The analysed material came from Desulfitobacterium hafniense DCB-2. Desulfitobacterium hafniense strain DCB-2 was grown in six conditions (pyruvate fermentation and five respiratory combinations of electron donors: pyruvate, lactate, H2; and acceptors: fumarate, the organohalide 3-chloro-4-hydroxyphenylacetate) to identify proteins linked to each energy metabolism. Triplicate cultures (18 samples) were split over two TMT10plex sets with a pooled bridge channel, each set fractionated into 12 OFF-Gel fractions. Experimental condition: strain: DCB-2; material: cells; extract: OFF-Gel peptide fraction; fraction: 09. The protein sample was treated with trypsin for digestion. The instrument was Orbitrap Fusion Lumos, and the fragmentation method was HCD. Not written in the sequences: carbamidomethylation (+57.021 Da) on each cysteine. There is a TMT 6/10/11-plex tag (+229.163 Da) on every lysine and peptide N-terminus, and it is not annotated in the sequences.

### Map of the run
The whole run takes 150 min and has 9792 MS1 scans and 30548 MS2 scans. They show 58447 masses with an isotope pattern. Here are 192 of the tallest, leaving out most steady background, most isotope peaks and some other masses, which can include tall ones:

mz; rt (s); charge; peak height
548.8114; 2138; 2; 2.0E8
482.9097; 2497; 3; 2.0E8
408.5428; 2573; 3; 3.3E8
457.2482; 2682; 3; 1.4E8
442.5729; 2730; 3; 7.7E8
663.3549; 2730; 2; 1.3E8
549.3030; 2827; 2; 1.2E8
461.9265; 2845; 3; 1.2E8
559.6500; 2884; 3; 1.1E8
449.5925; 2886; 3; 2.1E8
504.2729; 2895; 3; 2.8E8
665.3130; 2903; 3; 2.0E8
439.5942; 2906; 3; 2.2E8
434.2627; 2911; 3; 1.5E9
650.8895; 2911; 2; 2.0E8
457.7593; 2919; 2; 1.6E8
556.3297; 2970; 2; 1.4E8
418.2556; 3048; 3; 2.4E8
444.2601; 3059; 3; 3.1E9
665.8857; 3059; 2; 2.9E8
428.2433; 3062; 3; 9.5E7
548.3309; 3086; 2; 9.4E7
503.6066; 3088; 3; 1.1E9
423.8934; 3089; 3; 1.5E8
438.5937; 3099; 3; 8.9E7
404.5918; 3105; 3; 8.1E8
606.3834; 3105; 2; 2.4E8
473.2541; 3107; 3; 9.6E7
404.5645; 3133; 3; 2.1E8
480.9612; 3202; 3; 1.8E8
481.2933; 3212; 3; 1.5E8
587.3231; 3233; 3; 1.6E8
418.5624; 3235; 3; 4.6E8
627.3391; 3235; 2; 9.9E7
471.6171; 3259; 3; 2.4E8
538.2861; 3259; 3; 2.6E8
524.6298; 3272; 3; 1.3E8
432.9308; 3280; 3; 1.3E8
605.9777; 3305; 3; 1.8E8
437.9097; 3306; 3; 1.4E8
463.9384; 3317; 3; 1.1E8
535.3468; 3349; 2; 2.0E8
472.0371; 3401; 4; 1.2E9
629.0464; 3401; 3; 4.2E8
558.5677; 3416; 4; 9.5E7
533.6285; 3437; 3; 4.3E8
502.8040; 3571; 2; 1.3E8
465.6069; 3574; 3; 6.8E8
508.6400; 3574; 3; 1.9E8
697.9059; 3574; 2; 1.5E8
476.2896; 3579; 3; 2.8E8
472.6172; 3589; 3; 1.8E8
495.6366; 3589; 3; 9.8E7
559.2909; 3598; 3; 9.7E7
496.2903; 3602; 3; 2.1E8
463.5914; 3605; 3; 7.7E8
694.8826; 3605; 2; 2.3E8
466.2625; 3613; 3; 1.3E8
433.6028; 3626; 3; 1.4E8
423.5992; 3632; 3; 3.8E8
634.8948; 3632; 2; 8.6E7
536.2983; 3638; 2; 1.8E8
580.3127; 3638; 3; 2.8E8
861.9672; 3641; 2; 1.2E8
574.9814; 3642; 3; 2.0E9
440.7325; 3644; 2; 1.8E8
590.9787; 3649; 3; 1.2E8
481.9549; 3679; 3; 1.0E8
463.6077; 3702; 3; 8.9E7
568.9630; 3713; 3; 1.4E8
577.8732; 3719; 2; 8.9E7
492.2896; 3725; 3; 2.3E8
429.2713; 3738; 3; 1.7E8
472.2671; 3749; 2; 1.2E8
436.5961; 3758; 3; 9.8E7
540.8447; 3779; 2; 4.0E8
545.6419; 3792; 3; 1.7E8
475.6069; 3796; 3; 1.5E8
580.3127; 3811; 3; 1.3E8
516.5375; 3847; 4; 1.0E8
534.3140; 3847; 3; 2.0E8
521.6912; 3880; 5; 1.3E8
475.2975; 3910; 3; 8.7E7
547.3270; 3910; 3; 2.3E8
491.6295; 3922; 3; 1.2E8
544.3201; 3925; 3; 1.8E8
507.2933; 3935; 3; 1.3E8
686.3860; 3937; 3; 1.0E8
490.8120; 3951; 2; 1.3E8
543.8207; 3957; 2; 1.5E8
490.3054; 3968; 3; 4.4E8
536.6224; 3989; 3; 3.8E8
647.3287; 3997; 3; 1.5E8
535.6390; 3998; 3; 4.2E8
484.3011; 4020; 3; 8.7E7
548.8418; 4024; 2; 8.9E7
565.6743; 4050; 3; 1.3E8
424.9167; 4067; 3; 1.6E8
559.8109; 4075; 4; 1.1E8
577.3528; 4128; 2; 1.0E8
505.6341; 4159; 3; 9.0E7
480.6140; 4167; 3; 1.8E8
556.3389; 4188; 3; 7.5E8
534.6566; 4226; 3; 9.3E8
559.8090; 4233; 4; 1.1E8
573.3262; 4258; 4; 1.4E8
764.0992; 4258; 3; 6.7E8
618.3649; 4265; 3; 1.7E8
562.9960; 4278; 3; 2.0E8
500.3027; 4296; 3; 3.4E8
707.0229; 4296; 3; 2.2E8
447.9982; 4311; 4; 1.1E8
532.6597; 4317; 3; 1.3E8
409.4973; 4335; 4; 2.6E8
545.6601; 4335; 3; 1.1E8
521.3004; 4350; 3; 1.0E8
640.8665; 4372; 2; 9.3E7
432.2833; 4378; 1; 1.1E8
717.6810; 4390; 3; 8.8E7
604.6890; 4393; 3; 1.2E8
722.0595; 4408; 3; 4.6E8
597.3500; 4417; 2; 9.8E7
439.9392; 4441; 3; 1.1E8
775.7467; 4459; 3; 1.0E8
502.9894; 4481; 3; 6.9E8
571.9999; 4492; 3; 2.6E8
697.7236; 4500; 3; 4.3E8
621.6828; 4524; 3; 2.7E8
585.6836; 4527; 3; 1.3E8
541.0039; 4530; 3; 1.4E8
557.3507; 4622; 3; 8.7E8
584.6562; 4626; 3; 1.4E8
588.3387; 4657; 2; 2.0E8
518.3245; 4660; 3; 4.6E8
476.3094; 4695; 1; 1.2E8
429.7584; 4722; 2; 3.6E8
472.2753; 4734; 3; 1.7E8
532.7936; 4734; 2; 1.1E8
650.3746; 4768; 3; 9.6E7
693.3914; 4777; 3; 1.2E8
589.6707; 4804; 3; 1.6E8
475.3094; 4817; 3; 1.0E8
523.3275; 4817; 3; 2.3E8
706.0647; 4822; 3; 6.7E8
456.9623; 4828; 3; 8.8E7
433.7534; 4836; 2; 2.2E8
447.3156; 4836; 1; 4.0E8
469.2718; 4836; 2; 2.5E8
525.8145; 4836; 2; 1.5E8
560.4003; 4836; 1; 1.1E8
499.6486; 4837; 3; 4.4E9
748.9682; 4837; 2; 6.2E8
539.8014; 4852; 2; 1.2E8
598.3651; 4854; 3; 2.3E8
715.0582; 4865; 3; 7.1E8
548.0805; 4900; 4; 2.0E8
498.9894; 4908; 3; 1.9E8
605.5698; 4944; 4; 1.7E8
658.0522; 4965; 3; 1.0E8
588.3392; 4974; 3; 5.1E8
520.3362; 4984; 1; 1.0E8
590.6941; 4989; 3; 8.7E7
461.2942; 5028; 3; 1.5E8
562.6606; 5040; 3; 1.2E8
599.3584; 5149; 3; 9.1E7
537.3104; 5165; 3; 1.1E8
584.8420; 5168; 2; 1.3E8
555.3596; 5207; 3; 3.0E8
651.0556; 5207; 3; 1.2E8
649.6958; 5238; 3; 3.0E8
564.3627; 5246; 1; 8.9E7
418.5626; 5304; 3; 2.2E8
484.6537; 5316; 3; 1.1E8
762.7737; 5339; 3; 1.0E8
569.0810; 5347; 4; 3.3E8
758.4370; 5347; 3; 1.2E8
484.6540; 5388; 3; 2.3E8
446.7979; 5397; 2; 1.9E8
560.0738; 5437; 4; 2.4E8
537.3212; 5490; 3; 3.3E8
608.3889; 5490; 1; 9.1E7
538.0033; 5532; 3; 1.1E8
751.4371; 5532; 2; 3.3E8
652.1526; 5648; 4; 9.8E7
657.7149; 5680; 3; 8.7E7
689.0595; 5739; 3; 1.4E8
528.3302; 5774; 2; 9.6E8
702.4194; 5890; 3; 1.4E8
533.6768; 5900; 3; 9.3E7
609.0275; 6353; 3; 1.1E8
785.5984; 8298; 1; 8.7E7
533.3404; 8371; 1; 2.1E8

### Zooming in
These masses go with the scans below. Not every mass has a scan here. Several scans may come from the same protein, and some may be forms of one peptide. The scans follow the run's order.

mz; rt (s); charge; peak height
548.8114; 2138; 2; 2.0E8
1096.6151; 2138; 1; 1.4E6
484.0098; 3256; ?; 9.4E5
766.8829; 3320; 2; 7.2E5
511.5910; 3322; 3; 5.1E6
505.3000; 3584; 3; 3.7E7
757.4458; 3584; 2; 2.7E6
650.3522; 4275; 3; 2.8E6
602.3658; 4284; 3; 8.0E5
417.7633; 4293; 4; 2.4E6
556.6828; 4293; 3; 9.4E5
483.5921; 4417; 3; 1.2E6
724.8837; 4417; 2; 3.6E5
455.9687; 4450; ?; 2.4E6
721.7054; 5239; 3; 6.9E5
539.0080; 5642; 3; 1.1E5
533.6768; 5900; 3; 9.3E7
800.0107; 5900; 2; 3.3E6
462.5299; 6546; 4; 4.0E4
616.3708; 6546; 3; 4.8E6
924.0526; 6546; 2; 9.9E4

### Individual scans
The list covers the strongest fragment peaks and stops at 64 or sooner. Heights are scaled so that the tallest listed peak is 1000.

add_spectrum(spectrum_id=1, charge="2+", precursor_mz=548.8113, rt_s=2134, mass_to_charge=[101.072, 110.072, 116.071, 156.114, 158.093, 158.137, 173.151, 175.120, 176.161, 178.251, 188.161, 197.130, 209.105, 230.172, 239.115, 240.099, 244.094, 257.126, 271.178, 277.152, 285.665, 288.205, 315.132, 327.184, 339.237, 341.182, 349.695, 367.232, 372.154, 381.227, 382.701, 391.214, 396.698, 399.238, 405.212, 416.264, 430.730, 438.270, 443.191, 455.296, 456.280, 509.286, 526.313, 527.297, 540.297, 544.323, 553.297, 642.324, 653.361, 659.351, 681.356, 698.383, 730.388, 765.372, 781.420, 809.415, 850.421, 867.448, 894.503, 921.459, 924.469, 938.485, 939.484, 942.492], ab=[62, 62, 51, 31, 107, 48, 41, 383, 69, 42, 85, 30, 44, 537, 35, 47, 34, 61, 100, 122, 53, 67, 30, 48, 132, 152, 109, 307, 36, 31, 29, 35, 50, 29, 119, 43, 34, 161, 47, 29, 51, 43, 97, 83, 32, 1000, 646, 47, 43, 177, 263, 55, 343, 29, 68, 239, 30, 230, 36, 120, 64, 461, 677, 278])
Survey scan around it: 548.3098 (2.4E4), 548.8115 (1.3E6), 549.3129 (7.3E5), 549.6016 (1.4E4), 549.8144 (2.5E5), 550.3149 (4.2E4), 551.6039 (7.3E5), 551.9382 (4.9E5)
Matched peaks: 544.323 = y4, 553.297 = b3, 230.172 = whole tag, 175.120 = y1, 730.388 = y6, 367.232 = b1, 681.356 = b4, 809.415 = b5, 659.351 = y5, 438.270 = b2, 341.182 = b4(2+), 339.237 = a1, 405.212 = b5(2+), 158.093 = y1-NH3, 271.178 = y2-NH3, 526.313 = y4-H2O, 527.297 = y4-NH3, 781.420 = a5, 288.205 = y2, 101.072 = Q immonium, 110.072 = H immonium, 257.126 = int QQ, 396.698 = b5-NH3(2+), 443.191 = int ADQQ, 642.324 = y5-NH3, 653.361 = a4, 416.264 = y3, 372.154 = int DQQ, 244.094 = int DQ, 540.297 = precursor-NH3(2+), 315.132 = int ADQ, 399.238 = y3-NH3
Top candidate: HADQQIR - 99%

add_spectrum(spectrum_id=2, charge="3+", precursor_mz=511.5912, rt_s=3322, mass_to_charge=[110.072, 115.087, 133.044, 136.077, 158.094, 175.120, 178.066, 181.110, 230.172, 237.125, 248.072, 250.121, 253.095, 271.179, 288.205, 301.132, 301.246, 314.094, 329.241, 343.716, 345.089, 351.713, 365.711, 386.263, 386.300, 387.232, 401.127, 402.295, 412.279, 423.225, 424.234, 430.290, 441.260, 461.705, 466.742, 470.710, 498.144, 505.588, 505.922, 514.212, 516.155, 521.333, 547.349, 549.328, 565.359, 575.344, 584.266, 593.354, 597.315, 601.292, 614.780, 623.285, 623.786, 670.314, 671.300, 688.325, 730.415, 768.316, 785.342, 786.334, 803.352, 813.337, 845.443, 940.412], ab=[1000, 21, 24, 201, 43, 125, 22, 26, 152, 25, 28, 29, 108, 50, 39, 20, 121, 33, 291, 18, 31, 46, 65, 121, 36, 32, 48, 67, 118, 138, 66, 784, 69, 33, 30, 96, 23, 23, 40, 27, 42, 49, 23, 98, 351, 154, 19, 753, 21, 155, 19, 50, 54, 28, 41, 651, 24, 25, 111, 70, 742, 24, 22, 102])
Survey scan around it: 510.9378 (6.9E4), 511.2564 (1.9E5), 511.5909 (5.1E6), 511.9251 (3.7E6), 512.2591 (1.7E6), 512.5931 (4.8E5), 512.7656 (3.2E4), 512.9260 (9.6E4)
Matched peaks: 110.072 = H immonium, 430.290 = b2, 593.354 = b3, 803.352 = y6, 688.325 = y5, 565.359 = a3, 329.241 = b1, 136.077 = Y immonium, 601.292 = y4, 575.344 = b3-H2O, 230.172 = whole tag, 423.225 = b5(2+), 175.120 = y1, 301.246 = a1, 412.279 = b2-H2O, 785.342 = y6-H2O, 253.095 = int HD, 940.412 = y7, 470.710 = y7(2+), 786.334 = y6-NH3, 441.260 = y3, 402.295 = a2, 424.234 = y3-NH3, 365.711 = b4(2+), 623.786 = b8(2+)+i, 271.179 = y2-NH3, 623.285 = b8(2+), 401.127 = int SCH[Oxidation], 158.094 = y1-NH3, 516.155 = int DSCH[Oxidation], 671.300 = y5-NH3, 505.922 = precursor-H2O(3+)+i, 288.205 = y2, 314.094 = int CH[Oxidation], 461.705 = y7-H2O(2+), 466.742 = b6(2+), 670.314 = y5-H2O, 248.072 = int SC, 514.212 = int SCH[Oxidation]L, 730.415 = b4, 133.044 = C(cam) immonium, 505.588 = precursor-H2O(3+), 845.443 = b5, 301.132 = int YH, 584.266 = y4-NH3
Top candidate: VTYHDSCH[Oxidation]LR - 90%

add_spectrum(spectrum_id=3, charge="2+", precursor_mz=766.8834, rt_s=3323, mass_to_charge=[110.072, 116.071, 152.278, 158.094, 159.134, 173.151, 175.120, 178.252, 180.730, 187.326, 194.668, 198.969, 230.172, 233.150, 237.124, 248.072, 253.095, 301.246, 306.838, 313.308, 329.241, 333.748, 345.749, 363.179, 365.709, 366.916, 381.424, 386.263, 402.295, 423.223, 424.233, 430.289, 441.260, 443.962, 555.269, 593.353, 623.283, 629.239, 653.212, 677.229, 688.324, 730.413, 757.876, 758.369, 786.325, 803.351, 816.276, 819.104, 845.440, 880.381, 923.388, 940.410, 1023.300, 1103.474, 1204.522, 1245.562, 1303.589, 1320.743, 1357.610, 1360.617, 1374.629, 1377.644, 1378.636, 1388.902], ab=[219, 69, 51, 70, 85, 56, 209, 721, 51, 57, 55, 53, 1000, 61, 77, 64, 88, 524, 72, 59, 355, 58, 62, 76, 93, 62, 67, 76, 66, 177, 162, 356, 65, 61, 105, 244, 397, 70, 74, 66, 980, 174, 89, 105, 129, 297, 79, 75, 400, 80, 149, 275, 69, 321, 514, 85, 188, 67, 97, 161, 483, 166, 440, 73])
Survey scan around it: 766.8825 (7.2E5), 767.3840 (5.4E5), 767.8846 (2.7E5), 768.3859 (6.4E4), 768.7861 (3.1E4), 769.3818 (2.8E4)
The same neutral mass as scan 2, at another charge and at about the same time. Recurring here: that scan's b5, b5(2+), b8(2+), y1, y3, y5, y6 and y7.
Matched peaks: 230.172 = whole tag, 688.324 = y5, 301.246 = a1, 1204.522 = y9, 845.440 = b5, 623.283 = b8(2+), 430.289 = b2, 329.241 = b1, 1103.474 = y8, 803.351 = y6, 940.410 = y7, 593.353 = b3, 110.072 = H immonium, 175.120 = y1, 423.223 = b5(2+), 730.413 = b4, 424.233 = y3-NH3, 923.388 = y7-NH3, 786.325 = y6-NH3, 758.369 = precursor-NH3(2+), 757.876 = precursor-H2O(2+), 253.095 = int HD, 1245.562 = b8, 158.094 = y1-NH3, 402.295 = a2, 441.260 = y3, 248.072 = int SC
Top candidate: VTYHDSCH[Oxidation]LR - 90%

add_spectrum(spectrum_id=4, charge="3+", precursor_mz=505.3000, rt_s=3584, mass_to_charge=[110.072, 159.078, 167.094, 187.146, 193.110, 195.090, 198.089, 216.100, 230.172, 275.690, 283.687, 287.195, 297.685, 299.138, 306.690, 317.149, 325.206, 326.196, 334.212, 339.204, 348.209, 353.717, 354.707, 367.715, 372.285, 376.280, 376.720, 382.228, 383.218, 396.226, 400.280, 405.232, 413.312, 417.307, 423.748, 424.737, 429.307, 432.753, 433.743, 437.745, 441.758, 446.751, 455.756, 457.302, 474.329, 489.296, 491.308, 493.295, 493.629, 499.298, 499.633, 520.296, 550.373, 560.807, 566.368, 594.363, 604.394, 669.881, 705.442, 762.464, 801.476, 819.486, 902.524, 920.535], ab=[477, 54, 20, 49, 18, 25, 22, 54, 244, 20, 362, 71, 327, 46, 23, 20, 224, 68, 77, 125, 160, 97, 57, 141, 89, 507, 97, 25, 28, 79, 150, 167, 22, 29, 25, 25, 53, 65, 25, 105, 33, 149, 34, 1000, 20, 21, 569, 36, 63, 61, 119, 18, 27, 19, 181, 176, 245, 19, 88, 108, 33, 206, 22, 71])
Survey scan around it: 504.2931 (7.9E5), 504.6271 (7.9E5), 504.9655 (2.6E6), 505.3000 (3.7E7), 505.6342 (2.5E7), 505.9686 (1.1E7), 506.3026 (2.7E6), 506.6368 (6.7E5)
Matched peaks: 457.302 = b3, 491.308 = y2, 376.280 = y1, 110.072 = H immonium, 297.685 = b4(2+), 604.394 = y3, 230.172 = whole tag, 819.486 = y6, 566.368 = a4, 594.363 = b4, 405.232 = b7(2+), 348.209 = b5(2+), 400.280 = b2, 446.751 = b8-H2O(2+), 367.715 = b6-H2O(2+), 339.204 = b5-H2O(2+), 762.464 = y5, 376.720 = b6(2+), 372.285 = a2, 705.442 = y4, 396.226 = b7-H2O(2+), 287.195 = b1, 920.535 = y7, 499.298 = precursor-H2O(3+), 216.100 = int TGG, 159.078 = int TG, 429.307 = a3, 455.756 = b8(2+), 801.476 = y6-H2O, 195.090 = int GH, 198.089 = int TGG-H2O, 902.524 = y7-H2O, 167.094 = int GH-CO, 317.149 = int TGGT, 560.807 = b10-H2O(2+), 520.296 = y8-H2O(2+)
Top candidate: GLGHTGGTIDK - 99%

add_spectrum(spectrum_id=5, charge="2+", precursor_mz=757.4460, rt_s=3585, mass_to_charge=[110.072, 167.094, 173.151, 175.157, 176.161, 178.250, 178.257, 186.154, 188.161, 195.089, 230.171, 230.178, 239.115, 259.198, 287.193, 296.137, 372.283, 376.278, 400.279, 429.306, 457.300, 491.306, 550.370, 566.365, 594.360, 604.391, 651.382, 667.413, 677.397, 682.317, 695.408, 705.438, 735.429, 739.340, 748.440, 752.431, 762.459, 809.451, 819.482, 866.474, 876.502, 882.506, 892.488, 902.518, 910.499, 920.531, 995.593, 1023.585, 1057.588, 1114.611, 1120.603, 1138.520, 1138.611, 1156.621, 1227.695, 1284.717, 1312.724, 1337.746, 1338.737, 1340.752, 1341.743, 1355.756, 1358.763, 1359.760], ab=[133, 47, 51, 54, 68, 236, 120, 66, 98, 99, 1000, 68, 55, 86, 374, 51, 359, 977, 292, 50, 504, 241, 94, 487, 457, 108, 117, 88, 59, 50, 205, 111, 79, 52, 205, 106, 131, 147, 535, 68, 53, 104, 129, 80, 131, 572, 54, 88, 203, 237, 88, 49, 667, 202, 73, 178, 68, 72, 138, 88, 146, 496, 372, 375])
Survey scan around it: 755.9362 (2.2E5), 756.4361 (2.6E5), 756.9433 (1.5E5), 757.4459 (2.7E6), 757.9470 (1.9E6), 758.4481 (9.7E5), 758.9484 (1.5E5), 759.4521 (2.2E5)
The same neutral mass as scan 4, at another charge and at about the same time. The peaks in common include scan 4's b4, y1, y2, y3, y4, y5, y6 and y7.
Matched peaks: 230.171 = whole tag, 376.278 = y1, 1138.611 = b10, 920.531 = y7, 819.482 = y6, 457.300 = b3, 566.365 = a4, 594.360 = b4, 287.193 = b1, 372.283 = a2, 400.279 = b2, 491.306 = y2, 1114.611 = y9, 748.440 = precursor-H2O(2+), 695.408 = b5, 1057.588 = y8, 809.451 = b7, 110.072 = H immonium, 910.499 = b8, 762.459 = y5, 892.488 = b8-H2O, 705.438 = y4, 604.391 = y3, 752.431 = b6, 882.506 = a8, 195.089 = int GH, 1023.585 = b9, 1120.603 = b10-H2O, 667.413 = a5, 259.198 = a1, 902.518 = y7-H2O, 1227.695 = y10, 677.397 = b5-H2O, 239.115 = int HT, 995.593 = a9, 296.137 = int GHT, 429.306 = a3, 167.094 = int GH-CO
Top candidate: GLGHTGGTIDK - 99%

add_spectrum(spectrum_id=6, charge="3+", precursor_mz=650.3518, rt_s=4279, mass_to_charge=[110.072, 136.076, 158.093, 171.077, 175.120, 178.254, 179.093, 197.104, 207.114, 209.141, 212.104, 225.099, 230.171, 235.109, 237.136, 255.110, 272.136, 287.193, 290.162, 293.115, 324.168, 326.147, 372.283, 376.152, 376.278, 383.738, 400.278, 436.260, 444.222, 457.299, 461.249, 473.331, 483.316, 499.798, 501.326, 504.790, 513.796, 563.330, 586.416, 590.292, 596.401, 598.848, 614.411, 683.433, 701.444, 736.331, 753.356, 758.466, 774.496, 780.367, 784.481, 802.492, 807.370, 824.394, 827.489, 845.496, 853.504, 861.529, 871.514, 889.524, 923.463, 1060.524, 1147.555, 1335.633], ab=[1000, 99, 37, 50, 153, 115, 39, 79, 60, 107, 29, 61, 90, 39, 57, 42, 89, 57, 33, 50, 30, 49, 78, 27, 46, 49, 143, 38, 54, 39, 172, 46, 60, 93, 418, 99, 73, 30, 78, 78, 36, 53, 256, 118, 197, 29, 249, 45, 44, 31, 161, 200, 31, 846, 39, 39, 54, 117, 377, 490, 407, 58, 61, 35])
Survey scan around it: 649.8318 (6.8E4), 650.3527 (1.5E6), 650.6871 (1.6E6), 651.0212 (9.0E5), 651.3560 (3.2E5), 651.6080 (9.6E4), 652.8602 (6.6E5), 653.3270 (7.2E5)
Matched peaks: 110.072 = H immonium, 824.394 = y7, 889.524 = b7, 501.326 = b3, 923.463 = y8, 871.514 = b7-H2O, 614.411 = b4, 753.356 = y6, 802.492 = b6, 701.444 = b5, 461.249 = y4, 784.481 = b6-H2O, 175.120 = y1, 400.278 = b2, 683.433 = b5-H2O, 861.529 = a7, 209.141 = int HV-CO, 504.790 = b8-H2O(2+), 136.076 = Y immonium, 230.171 = whole tag, 272.136 = y2-NH3, 197.104 = int SH-CO, 586.416 = a4, 590.292 = y5, 372.283 = a2, 513.796 = b8(2+), 1147.555 = y10, 225.099 = int SH, 207.114 = int AY-CO, 483.316 = b3-H2O, 1060.524 = y9, 237.136 = int HV, 287.193 = b1, 444.222 = y4-NH3, 598.848 = b10(2+), 293.115 = int YE, 326.147 = int TSH, 473.331 = a3, 774.496 = a6, 235.109 = int AY, 158.093 = y1-NH3, 596.401 = b4-H2O, 1335.633 = y12, 807.370 = y7-NH3, 563.330 = b9(2+), 324.168 = int SHV, 736.331 = y6-NH3
Top candidate: GITISTSHVAYETANR - 75% / another sequence or form - 25%

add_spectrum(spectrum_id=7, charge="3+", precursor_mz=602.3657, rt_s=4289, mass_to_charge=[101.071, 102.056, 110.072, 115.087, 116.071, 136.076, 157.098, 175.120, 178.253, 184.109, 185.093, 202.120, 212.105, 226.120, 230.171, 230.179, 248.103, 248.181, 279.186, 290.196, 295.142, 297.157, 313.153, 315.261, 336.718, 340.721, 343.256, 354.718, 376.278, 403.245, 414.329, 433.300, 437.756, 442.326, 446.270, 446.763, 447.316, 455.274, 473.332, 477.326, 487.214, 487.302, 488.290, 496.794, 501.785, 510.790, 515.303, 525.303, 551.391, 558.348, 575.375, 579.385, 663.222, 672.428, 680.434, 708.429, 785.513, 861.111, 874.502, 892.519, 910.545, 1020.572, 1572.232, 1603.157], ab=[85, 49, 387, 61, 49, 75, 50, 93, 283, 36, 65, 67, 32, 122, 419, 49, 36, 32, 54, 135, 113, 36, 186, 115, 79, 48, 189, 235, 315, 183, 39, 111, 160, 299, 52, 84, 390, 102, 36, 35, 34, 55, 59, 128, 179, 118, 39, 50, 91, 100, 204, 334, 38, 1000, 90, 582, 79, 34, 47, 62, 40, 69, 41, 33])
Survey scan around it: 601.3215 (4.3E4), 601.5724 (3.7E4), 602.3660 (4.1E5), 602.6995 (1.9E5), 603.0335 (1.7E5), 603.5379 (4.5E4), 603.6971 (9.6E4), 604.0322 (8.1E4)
Matched peaks: 672.428 = y4, 708.429 = b4, 230.171 = whole tag, 447.316 = y2, 110.072 = H immonium, 579.385 = b3, 376.278 = y1, 442.326 = b2, 354.718 = b4(2+), 575.375 = y3, 343.256 = b1, 313.153 = int PSQ, 403.245 = b5(2+), 501.785 = b7-H2O(2+), 437.756 = b6-H2O(2+), 290.196 = b3(2+), 226.120 = int PQ, 510.790 = b7(2+), 315.261 = a1, 295.142 = int PSQ-H2O, 558.348 = y3-NH3, 551.391 = a3, 680.434 = a4, 101.071 = Q immonium, 446.763 = b6(2+), 336.718 = y4(2+), 785.513 = y5, 1020.572 = b7, 185.093 = int PS, 892.519 = b6, 157.098 = int PS-CO, 102.056 = E immonium, 874.502 = b6-H2O, 414.329 = a2, 297.157 = int PQA
Top candidate: IVHEPSQLPQAK - 99%

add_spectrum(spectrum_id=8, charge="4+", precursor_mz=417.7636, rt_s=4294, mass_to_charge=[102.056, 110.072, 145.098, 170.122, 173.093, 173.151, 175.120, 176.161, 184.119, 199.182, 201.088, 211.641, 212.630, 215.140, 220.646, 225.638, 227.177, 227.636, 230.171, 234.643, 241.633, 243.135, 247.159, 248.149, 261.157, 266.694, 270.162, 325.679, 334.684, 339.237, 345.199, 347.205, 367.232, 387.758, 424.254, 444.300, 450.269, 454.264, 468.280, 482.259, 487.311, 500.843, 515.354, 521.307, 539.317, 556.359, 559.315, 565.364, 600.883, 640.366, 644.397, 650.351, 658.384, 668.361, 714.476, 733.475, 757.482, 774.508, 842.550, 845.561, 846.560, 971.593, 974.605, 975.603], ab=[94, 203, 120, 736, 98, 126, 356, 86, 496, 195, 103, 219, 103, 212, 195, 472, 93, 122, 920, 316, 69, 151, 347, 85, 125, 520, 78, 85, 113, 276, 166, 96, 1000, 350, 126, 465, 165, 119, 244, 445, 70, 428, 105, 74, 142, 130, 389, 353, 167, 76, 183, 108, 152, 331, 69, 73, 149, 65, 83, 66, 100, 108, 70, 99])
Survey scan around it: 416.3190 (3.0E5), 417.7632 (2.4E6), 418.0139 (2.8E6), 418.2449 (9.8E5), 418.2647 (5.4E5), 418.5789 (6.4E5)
Matched peaks: 367.232 = b1, 230.171 = whole tag, 266.694 = y2(2+), 184.119 = b1(2+), 225.638 = b2-H2O(2+), 444.300 = y5(2+), 500.843 = y6(2+), 175.120 = y1, 565.364 = y7(2+), 387.758 = y4(2+), 668.361 = b4, 234.643 = b2(2+), 339.237 = a1, 468.280 = b2, 215.140 = int EL-CO, 110.072 = H immonium, 199.182 = int LL-CO, 644.397 = y3-NH3, 600.883 = y8(2+), 450.269 = b2-H2O, 243.135 = int EL, 757.482 = y4-NH3, 539.317 = b3, 556.359 = y7-H2O(2+), 261.157 = b3-H2O(2+), 145.098 = int TA-CO, 334.684 = b4(2+), 650.351 = b4-H2O, 515.354 = y2-NH3, 201.088 = int AE, 173.093 = int TA, 102.056 = E immonium, 227.177 = int LL, 325.679 = b4-H2O(2+), 270.162 = b3(2+), 640.366 = a4, 521.307 = b3-H2O, 487.311 = int EK, 774.508 = y4
Top candidate: HTAELLLEKR - 99%

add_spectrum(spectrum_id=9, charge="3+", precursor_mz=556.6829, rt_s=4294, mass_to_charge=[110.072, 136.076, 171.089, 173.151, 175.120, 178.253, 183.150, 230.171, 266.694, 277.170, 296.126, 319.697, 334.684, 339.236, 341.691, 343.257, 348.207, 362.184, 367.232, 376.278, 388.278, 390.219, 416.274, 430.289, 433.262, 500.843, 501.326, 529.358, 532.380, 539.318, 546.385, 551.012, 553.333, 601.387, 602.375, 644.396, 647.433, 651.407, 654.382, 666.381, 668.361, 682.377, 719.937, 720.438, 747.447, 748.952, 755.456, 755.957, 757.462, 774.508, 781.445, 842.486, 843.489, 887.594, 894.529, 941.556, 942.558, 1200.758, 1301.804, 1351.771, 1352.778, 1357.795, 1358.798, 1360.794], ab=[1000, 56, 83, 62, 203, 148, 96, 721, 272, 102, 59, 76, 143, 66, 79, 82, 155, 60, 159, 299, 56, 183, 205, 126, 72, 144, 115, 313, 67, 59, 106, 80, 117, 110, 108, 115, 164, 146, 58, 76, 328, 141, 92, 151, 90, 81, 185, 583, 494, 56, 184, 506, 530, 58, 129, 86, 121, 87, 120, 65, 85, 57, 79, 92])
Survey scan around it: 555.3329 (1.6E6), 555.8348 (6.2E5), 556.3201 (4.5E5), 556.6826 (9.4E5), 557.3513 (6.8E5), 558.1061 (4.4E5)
Same neutral mass as scan 8, in a different charge state and at about the same time. Shared peaks include that scan's b1, b3, b4, b4(2+), y1, y2(2+), y4 and y6(2+).
Matched peaks: 110.072 = H immonium, 230.171 = whole tag, 668.361 = b4, 266.694 = y2(2+), 175.120 = y1, 781.445 = b5, 367.232 = b1, 651.407 = y9(2+), 500.843 = y6(2+), 334.684 = b4(2+), 894.529 = b6, 1301.804 = y9, 644.396 = y3-NH3, 1200.758 = y8, 532.380 = y2, 339.236 = a1, 539.318 = b3, 887.594 = y5, 774.508 = y4
Top candidate: HTAELLLEKR - 99%

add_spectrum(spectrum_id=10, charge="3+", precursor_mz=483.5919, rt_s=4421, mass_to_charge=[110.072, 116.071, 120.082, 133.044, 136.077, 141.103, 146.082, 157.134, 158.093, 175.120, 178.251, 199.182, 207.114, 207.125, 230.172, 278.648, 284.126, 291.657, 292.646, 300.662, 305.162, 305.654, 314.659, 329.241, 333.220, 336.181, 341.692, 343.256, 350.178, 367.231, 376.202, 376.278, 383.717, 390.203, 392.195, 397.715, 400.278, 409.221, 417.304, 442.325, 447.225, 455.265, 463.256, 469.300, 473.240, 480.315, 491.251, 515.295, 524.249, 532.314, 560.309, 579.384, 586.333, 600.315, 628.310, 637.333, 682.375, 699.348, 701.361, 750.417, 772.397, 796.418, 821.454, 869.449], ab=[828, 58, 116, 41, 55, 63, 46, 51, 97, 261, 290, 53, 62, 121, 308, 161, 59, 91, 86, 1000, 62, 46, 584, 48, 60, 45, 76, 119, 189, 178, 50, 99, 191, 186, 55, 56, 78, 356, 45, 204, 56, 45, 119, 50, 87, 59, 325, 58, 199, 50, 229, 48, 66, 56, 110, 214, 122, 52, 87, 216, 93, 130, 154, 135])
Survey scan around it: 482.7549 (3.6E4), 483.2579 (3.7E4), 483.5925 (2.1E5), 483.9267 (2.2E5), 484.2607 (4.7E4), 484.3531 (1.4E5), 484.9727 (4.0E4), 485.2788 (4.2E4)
Matched peaks: 110.072 = H immonium, 314.659 = b3(2+), 409.221 = y3, 491.251 = b2, 230.172 = whole tag, 175.120 = y1, 750.417 = y6, 637.333 = y5, 524.249 = y4, 350.178 = b4(2+), 390.203 = b1, 821.454 = y7, 120.082 = F immonium, 628.310 = b3, 158.093 = y1-NH3, 473.240 = b2-H2O, 305.162 = y2-NH3, 397.715 = b5-H2O(2+), 600.315 = a3, 392.195 = y3-NH3, 699.348 = b4, 305.654 = b3-H2O(2+), 133.044 = C(cam) immonium
Top candidate: CTHALIDSFR - 99%

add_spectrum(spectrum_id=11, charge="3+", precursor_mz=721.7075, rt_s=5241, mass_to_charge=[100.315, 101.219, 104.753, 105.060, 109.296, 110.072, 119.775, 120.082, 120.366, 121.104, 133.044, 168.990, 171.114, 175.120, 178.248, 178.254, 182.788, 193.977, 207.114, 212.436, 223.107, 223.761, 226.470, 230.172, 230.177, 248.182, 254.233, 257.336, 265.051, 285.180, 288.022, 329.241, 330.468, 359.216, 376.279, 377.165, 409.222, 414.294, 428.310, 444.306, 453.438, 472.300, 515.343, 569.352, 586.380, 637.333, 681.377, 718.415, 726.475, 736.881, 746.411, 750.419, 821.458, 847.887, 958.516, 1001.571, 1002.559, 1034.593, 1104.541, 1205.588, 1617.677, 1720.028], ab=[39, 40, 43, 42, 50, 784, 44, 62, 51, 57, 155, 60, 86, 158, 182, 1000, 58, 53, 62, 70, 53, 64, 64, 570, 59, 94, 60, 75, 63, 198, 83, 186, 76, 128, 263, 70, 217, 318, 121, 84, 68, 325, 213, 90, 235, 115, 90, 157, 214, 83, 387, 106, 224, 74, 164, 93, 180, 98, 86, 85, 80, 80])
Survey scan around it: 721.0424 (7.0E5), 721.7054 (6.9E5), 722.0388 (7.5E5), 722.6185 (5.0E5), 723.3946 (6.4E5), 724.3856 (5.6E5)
Relative to scan 10, this peptide measures about 714.35 Da heavier. Recurring here: that scan's y1, y3, y5, y6 and y7. Shifted by that mass: that scan's b1 to 1104.541 (b8 here), b2 to 1205.588 (b9 here).
Matched peaks: 110.072 = H immonium, 230.172 = whole tag, 746.411 = b5, 586.380 = b4, 821.458 = y7, 409.222 = y3, 515.343 = b3, 329.241 = b1, 958.516 = y8, 175.120 = y1, 718.415 = a5, 133.044 = C(cam) immonium, 428.310 = b2, 637.333 = y5, 750.419 = y6, 1104.541 = b8, 1205.588 = b9, 120.082 = F immonium
Top candidate: VVSACPTCTHALIDSFR - 99%

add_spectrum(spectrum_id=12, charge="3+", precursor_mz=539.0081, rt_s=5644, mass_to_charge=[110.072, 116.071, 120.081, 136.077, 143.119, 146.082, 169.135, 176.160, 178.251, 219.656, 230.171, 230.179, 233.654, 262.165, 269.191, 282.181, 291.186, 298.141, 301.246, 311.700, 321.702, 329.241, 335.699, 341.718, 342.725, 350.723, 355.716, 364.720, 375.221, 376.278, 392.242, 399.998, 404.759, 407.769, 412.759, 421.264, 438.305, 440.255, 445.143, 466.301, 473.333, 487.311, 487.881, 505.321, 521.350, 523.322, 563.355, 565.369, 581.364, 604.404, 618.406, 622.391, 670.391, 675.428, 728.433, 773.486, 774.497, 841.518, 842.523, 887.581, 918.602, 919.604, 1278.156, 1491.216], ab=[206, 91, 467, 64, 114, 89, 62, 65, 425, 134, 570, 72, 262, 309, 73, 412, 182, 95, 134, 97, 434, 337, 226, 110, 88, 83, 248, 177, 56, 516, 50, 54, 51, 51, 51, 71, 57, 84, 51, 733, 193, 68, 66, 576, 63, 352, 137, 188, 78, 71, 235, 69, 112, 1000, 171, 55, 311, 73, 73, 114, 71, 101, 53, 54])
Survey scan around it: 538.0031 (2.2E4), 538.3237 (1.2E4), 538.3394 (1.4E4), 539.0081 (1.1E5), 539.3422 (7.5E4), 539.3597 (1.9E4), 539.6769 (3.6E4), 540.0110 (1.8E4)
Matched peaks: no assignments
Top candidate: unassigned

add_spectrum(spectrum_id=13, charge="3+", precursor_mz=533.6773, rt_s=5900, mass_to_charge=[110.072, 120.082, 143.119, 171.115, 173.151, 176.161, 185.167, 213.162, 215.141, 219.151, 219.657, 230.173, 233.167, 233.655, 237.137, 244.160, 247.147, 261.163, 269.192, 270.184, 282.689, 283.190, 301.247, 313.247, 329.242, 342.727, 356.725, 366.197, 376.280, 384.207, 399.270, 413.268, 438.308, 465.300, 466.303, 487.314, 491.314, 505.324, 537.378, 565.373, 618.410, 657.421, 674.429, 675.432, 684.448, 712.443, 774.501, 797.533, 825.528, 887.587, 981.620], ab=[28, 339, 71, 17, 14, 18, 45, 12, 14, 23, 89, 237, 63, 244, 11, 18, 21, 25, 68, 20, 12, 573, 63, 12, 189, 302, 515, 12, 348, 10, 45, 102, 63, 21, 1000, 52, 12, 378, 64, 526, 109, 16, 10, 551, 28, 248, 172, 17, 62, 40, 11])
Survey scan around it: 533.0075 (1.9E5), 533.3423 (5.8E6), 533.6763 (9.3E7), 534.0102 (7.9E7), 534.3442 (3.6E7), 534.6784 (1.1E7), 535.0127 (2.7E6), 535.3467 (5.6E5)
Matched peaks: 466.303 = b2, 283.190 = b3(2+), 675.432 = y4, 565.373 = b3, 356.725 = b4(2+), 505.324 = y2, 376.280 = y1, 120.082 = F immonium, 712.443 = b4, 233.655 = b2(2+), 230.173 = whole tag, 329.242 = b1, 774.501 = y5, 618.410 = y3, 413.268 = b5(2+), 143.119 = int GL-CO, 537.378 = a3, 233.167 = int FL-CO, 438.308 = a2, 301.247 = a1, 825.528 = b5, 487.314 = y2-H2O, 185.167 = int LV-CO, 887.587 = y6, 110.072 = H immonium, 684.448 = a4, 261.163 = int FL, 219.151 = int VF-CO, 247.147 = int VF, 270.184 = int LVG, 244.160 = y2-H2O(2+), 171.115 = int GL, 797.533 = a5, 657.421 = y4-H2O, 213.162 = int LV, 491.314 = b7(2+), 237.137 = int HV, 981.620 = b7, 384.207 = int HVF
Top candidate: VHVFLVGLEK - 99%

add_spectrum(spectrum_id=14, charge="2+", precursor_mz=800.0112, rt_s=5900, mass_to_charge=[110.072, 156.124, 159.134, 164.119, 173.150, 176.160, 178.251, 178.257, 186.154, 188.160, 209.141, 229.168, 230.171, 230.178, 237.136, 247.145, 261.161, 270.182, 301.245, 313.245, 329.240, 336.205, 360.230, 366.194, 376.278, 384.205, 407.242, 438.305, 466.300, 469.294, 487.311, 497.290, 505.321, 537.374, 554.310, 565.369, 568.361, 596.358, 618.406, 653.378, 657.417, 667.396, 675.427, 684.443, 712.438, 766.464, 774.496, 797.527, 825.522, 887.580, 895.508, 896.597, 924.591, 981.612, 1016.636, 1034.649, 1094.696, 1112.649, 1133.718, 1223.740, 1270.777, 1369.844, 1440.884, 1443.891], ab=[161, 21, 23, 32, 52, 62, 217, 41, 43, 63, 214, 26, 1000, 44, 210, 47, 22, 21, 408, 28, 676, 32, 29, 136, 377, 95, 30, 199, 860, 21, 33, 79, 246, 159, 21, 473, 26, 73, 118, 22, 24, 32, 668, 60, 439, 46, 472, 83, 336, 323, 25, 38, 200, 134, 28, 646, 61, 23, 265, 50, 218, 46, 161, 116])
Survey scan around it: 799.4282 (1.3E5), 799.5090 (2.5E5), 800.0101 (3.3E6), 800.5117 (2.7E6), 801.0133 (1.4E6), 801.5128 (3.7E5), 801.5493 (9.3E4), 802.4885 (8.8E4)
The same neutral mass as scan 13, in a different charge state and at about the same time. Shared peaks include that scan's b5, b7, y1, y2, y3, y4, y5 and y6.
Matched peaks: 230.171 = whole tag, 466.300 = b2, 329.240 = b1, 675.427 = y4, 1034.649 = y7, 565.369 = b3, 774.496 = y5, 712.438 = b4, 301.245 = a1, 376.278 = y1, 825.522 = b5, 887.580 = y6, 1133.718 = y8, 505.321 = y2, 1270.777 = y9, 209.141 = int HV-CO, 237.136 = int HV, 924.591 = b6, 438.305 = a2, 110.072 = H immonium, 537.374 = a3, 981.612 = b7, 618.406 = y3, 384.205 = int HVF, 797.527 = a5, 497.290 = int HVFL, 1094.696 = b8, 684.443 = a4, 1223.740 = b9, 247.145 = int VF, 896.597 = a6, 487.311 = y2-H2O, 360.230 = int VFL, 1016.636 = y7-H2O, 657.417 = y4-H2O, 261.161 = int FL, 270.182 = int LVG
Top candidate: VHVFLVGLEK - 99%

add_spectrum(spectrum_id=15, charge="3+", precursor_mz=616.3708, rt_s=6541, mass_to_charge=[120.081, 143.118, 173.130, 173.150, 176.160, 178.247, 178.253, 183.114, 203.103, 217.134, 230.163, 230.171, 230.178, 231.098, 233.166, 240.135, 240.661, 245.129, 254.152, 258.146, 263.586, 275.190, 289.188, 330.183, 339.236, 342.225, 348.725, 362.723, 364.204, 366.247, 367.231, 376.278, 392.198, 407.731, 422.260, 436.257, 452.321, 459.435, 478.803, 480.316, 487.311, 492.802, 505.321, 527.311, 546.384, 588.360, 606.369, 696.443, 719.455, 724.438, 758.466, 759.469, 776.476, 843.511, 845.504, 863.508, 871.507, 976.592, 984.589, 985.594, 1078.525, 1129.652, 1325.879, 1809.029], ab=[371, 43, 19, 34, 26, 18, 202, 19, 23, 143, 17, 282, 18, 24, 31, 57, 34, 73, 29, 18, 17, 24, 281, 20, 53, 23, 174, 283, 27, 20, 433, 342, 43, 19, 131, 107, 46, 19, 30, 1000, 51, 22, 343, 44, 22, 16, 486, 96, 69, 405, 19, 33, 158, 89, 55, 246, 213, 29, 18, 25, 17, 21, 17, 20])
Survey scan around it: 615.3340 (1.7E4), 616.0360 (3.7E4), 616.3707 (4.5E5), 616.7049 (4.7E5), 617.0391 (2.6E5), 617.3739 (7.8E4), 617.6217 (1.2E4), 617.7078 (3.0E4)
Matched peaks: 480.316 = b2, 606.369 = y3, 367.231 = b1, 724.438 = b4, 120.081 = F immonium, 505.321 = y2, 376.278 = y1, 362.723 = b4(2+), 230.171 = whole tag, 289.188 = b3(2+), 863.508 = y6, 871.507 = b5, 776.476 = y5, 217.134 = int PF-CO, 436.257 = b5(2+), 696.443 = a4, 843.511 = a5, 245.129 = int PF, 719.455 = y4, 240.135 = int LSG-H2O, 845.504 = y6-H2O, 339.236 = a1, 487.311 = y2-H2O, 452.321 = a2, 527.311 = b7-H2O(2+), 392.198 = int PFF, 240.661 = b2(2+), 976.592 = y7, 231.098 = int TE, 203.103 = int TE-CO, 492.802 = b6(2+), 758.466 = y5-H2O, 984.589 = b6, 258.146 = int LSG, 588.360 = y3-H2O
Top candidate: HLPFFLSGLTEK - 99%

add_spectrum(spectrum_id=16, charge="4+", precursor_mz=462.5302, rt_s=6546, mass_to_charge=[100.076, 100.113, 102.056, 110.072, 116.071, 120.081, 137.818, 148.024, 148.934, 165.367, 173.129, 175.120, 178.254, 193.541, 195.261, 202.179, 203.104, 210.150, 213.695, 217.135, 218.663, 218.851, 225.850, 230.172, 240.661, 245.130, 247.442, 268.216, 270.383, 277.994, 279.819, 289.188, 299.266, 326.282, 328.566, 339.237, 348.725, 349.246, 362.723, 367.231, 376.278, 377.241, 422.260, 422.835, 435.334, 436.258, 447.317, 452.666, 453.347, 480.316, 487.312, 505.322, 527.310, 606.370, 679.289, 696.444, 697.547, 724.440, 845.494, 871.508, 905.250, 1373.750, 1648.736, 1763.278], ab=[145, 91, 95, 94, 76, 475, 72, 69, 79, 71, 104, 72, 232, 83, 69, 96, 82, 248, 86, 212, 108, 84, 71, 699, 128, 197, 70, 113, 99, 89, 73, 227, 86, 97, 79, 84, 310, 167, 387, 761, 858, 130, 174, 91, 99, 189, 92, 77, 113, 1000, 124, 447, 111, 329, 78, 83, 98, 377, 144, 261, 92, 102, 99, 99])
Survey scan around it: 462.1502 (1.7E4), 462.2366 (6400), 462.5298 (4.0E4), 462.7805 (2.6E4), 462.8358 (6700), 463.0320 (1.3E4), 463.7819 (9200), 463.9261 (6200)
Same neutral mass as scan 15, at another charge and at about the same time. Shared peaks include scan 15's b3(2+), b4, b4(2+), b5, b5(2+), y1, y2 and y3.
Matched peaks: 480.316 = b2, 376.278 = y1, 367.231 = b1, 230.172 = whole tag, 120.081 = F immonium, 505.322 = y2, 362.723 = b4(2+), 724.440 = b4, 606.370 = y3, 871.508 = b5, 289.188 = b3(2+), 217.135 = int PF-CO, 245.130 = int PF, 436.258 = b5(2+), 845.494 = y6-H2O, 240.661 = b2(2+), 487.312 = y2-H2O, 527.310 = b7-H2O(2+), 102.056 = E immonium, 110.072 = H immonium, 339.237 = a1, 696.444 = a4
Top candidate: HLPFFLSGLTEK - 99%

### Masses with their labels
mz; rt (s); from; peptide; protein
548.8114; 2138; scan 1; HADQQIR; rplA
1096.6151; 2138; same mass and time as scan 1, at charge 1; HADQQIR; rplA
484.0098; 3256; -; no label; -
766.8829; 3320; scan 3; VTYHDSCH[Oxidation]LR; 4Fe-4S ferredoxin-type domain-containing protein (B8G045)
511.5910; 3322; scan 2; VTYHDSCH[Oxidation]LR; 4Fe-4S ferredoxin-type domain-containing protein (B8G045)
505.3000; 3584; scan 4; GLGHTGGTIDK; Pyrimidine-nucleoside phosphorylase (B8FPN3)
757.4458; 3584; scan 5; GLGHTGGTIDK; Pyrimidine-nucleoside phosphorylase (B8FPN3)
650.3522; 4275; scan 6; GITISTSHVAYETANR (uncertain); -
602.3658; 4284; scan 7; IVHEPSQLPQAK; Pyrimidine-nucleoside phosphorylase (B8FPN3)
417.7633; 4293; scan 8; HTAELLLEKR; 4Fe-4S ferredoxin-type domain-containing protein (B8G045)
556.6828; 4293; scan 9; HTAELLLEKR; 4Fe-4S ferredoxin-type domain-containing protein (B8G045)
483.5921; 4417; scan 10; CTHALIDSFR; 4Fe-4S ferredoxin-type domain-containing protein (B8G045)
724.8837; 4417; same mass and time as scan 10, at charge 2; CTHALIDSFR; 4Fe-4S ferredoxin-type domain-containing protein (B8G045)
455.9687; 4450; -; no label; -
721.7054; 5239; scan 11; VVSACPTCTHALIDSFR; 4Fe-4S ferredoxin-type domain-containing protein (B8G045)
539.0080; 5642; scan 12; no label; -
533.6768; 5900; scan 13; VHVFLVGLEK; 4Fe-4S ferredoxin-type domain-containing protein (B8G045)
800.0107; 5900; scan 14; VHVFLVGLEK; 4Fe-4S ferredoxin-type domain-containing protein (B8G045)
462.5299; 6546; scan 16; HLPFFLSGLTEK; 4Fe-4S ferredoxin-type domain-containing protein (B8G045)
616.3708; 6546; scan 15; HLPFFLSGLTEK; 4Fe-4S ferredoxin-type domain-containing protein (B8G045)
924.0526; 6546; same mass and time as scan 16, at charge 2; HLPFFLSGLTEK; 4Fe-4S ferredoxin-type domain-containing protein (B8G045)

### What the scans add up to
- Scans 2, 3, 8, 9, 10, 11, 13, 14, 15 and 16: 6 peptides of 4Fe-4S ferredoxin-type domain-containing protein (Dhaf_3083, B8G045). These scans cover residues 229-238, 434-445, 545-561, 605-614 and 704-713 of its 717 residues.
- Scans 4, 5 and 7: 2 peptides of Pyrimidine-nucleoside phosphorylase (Dhaf_3447, B8FPN3). These scans cover residues 113-123 and 322-333 of its 430 residues.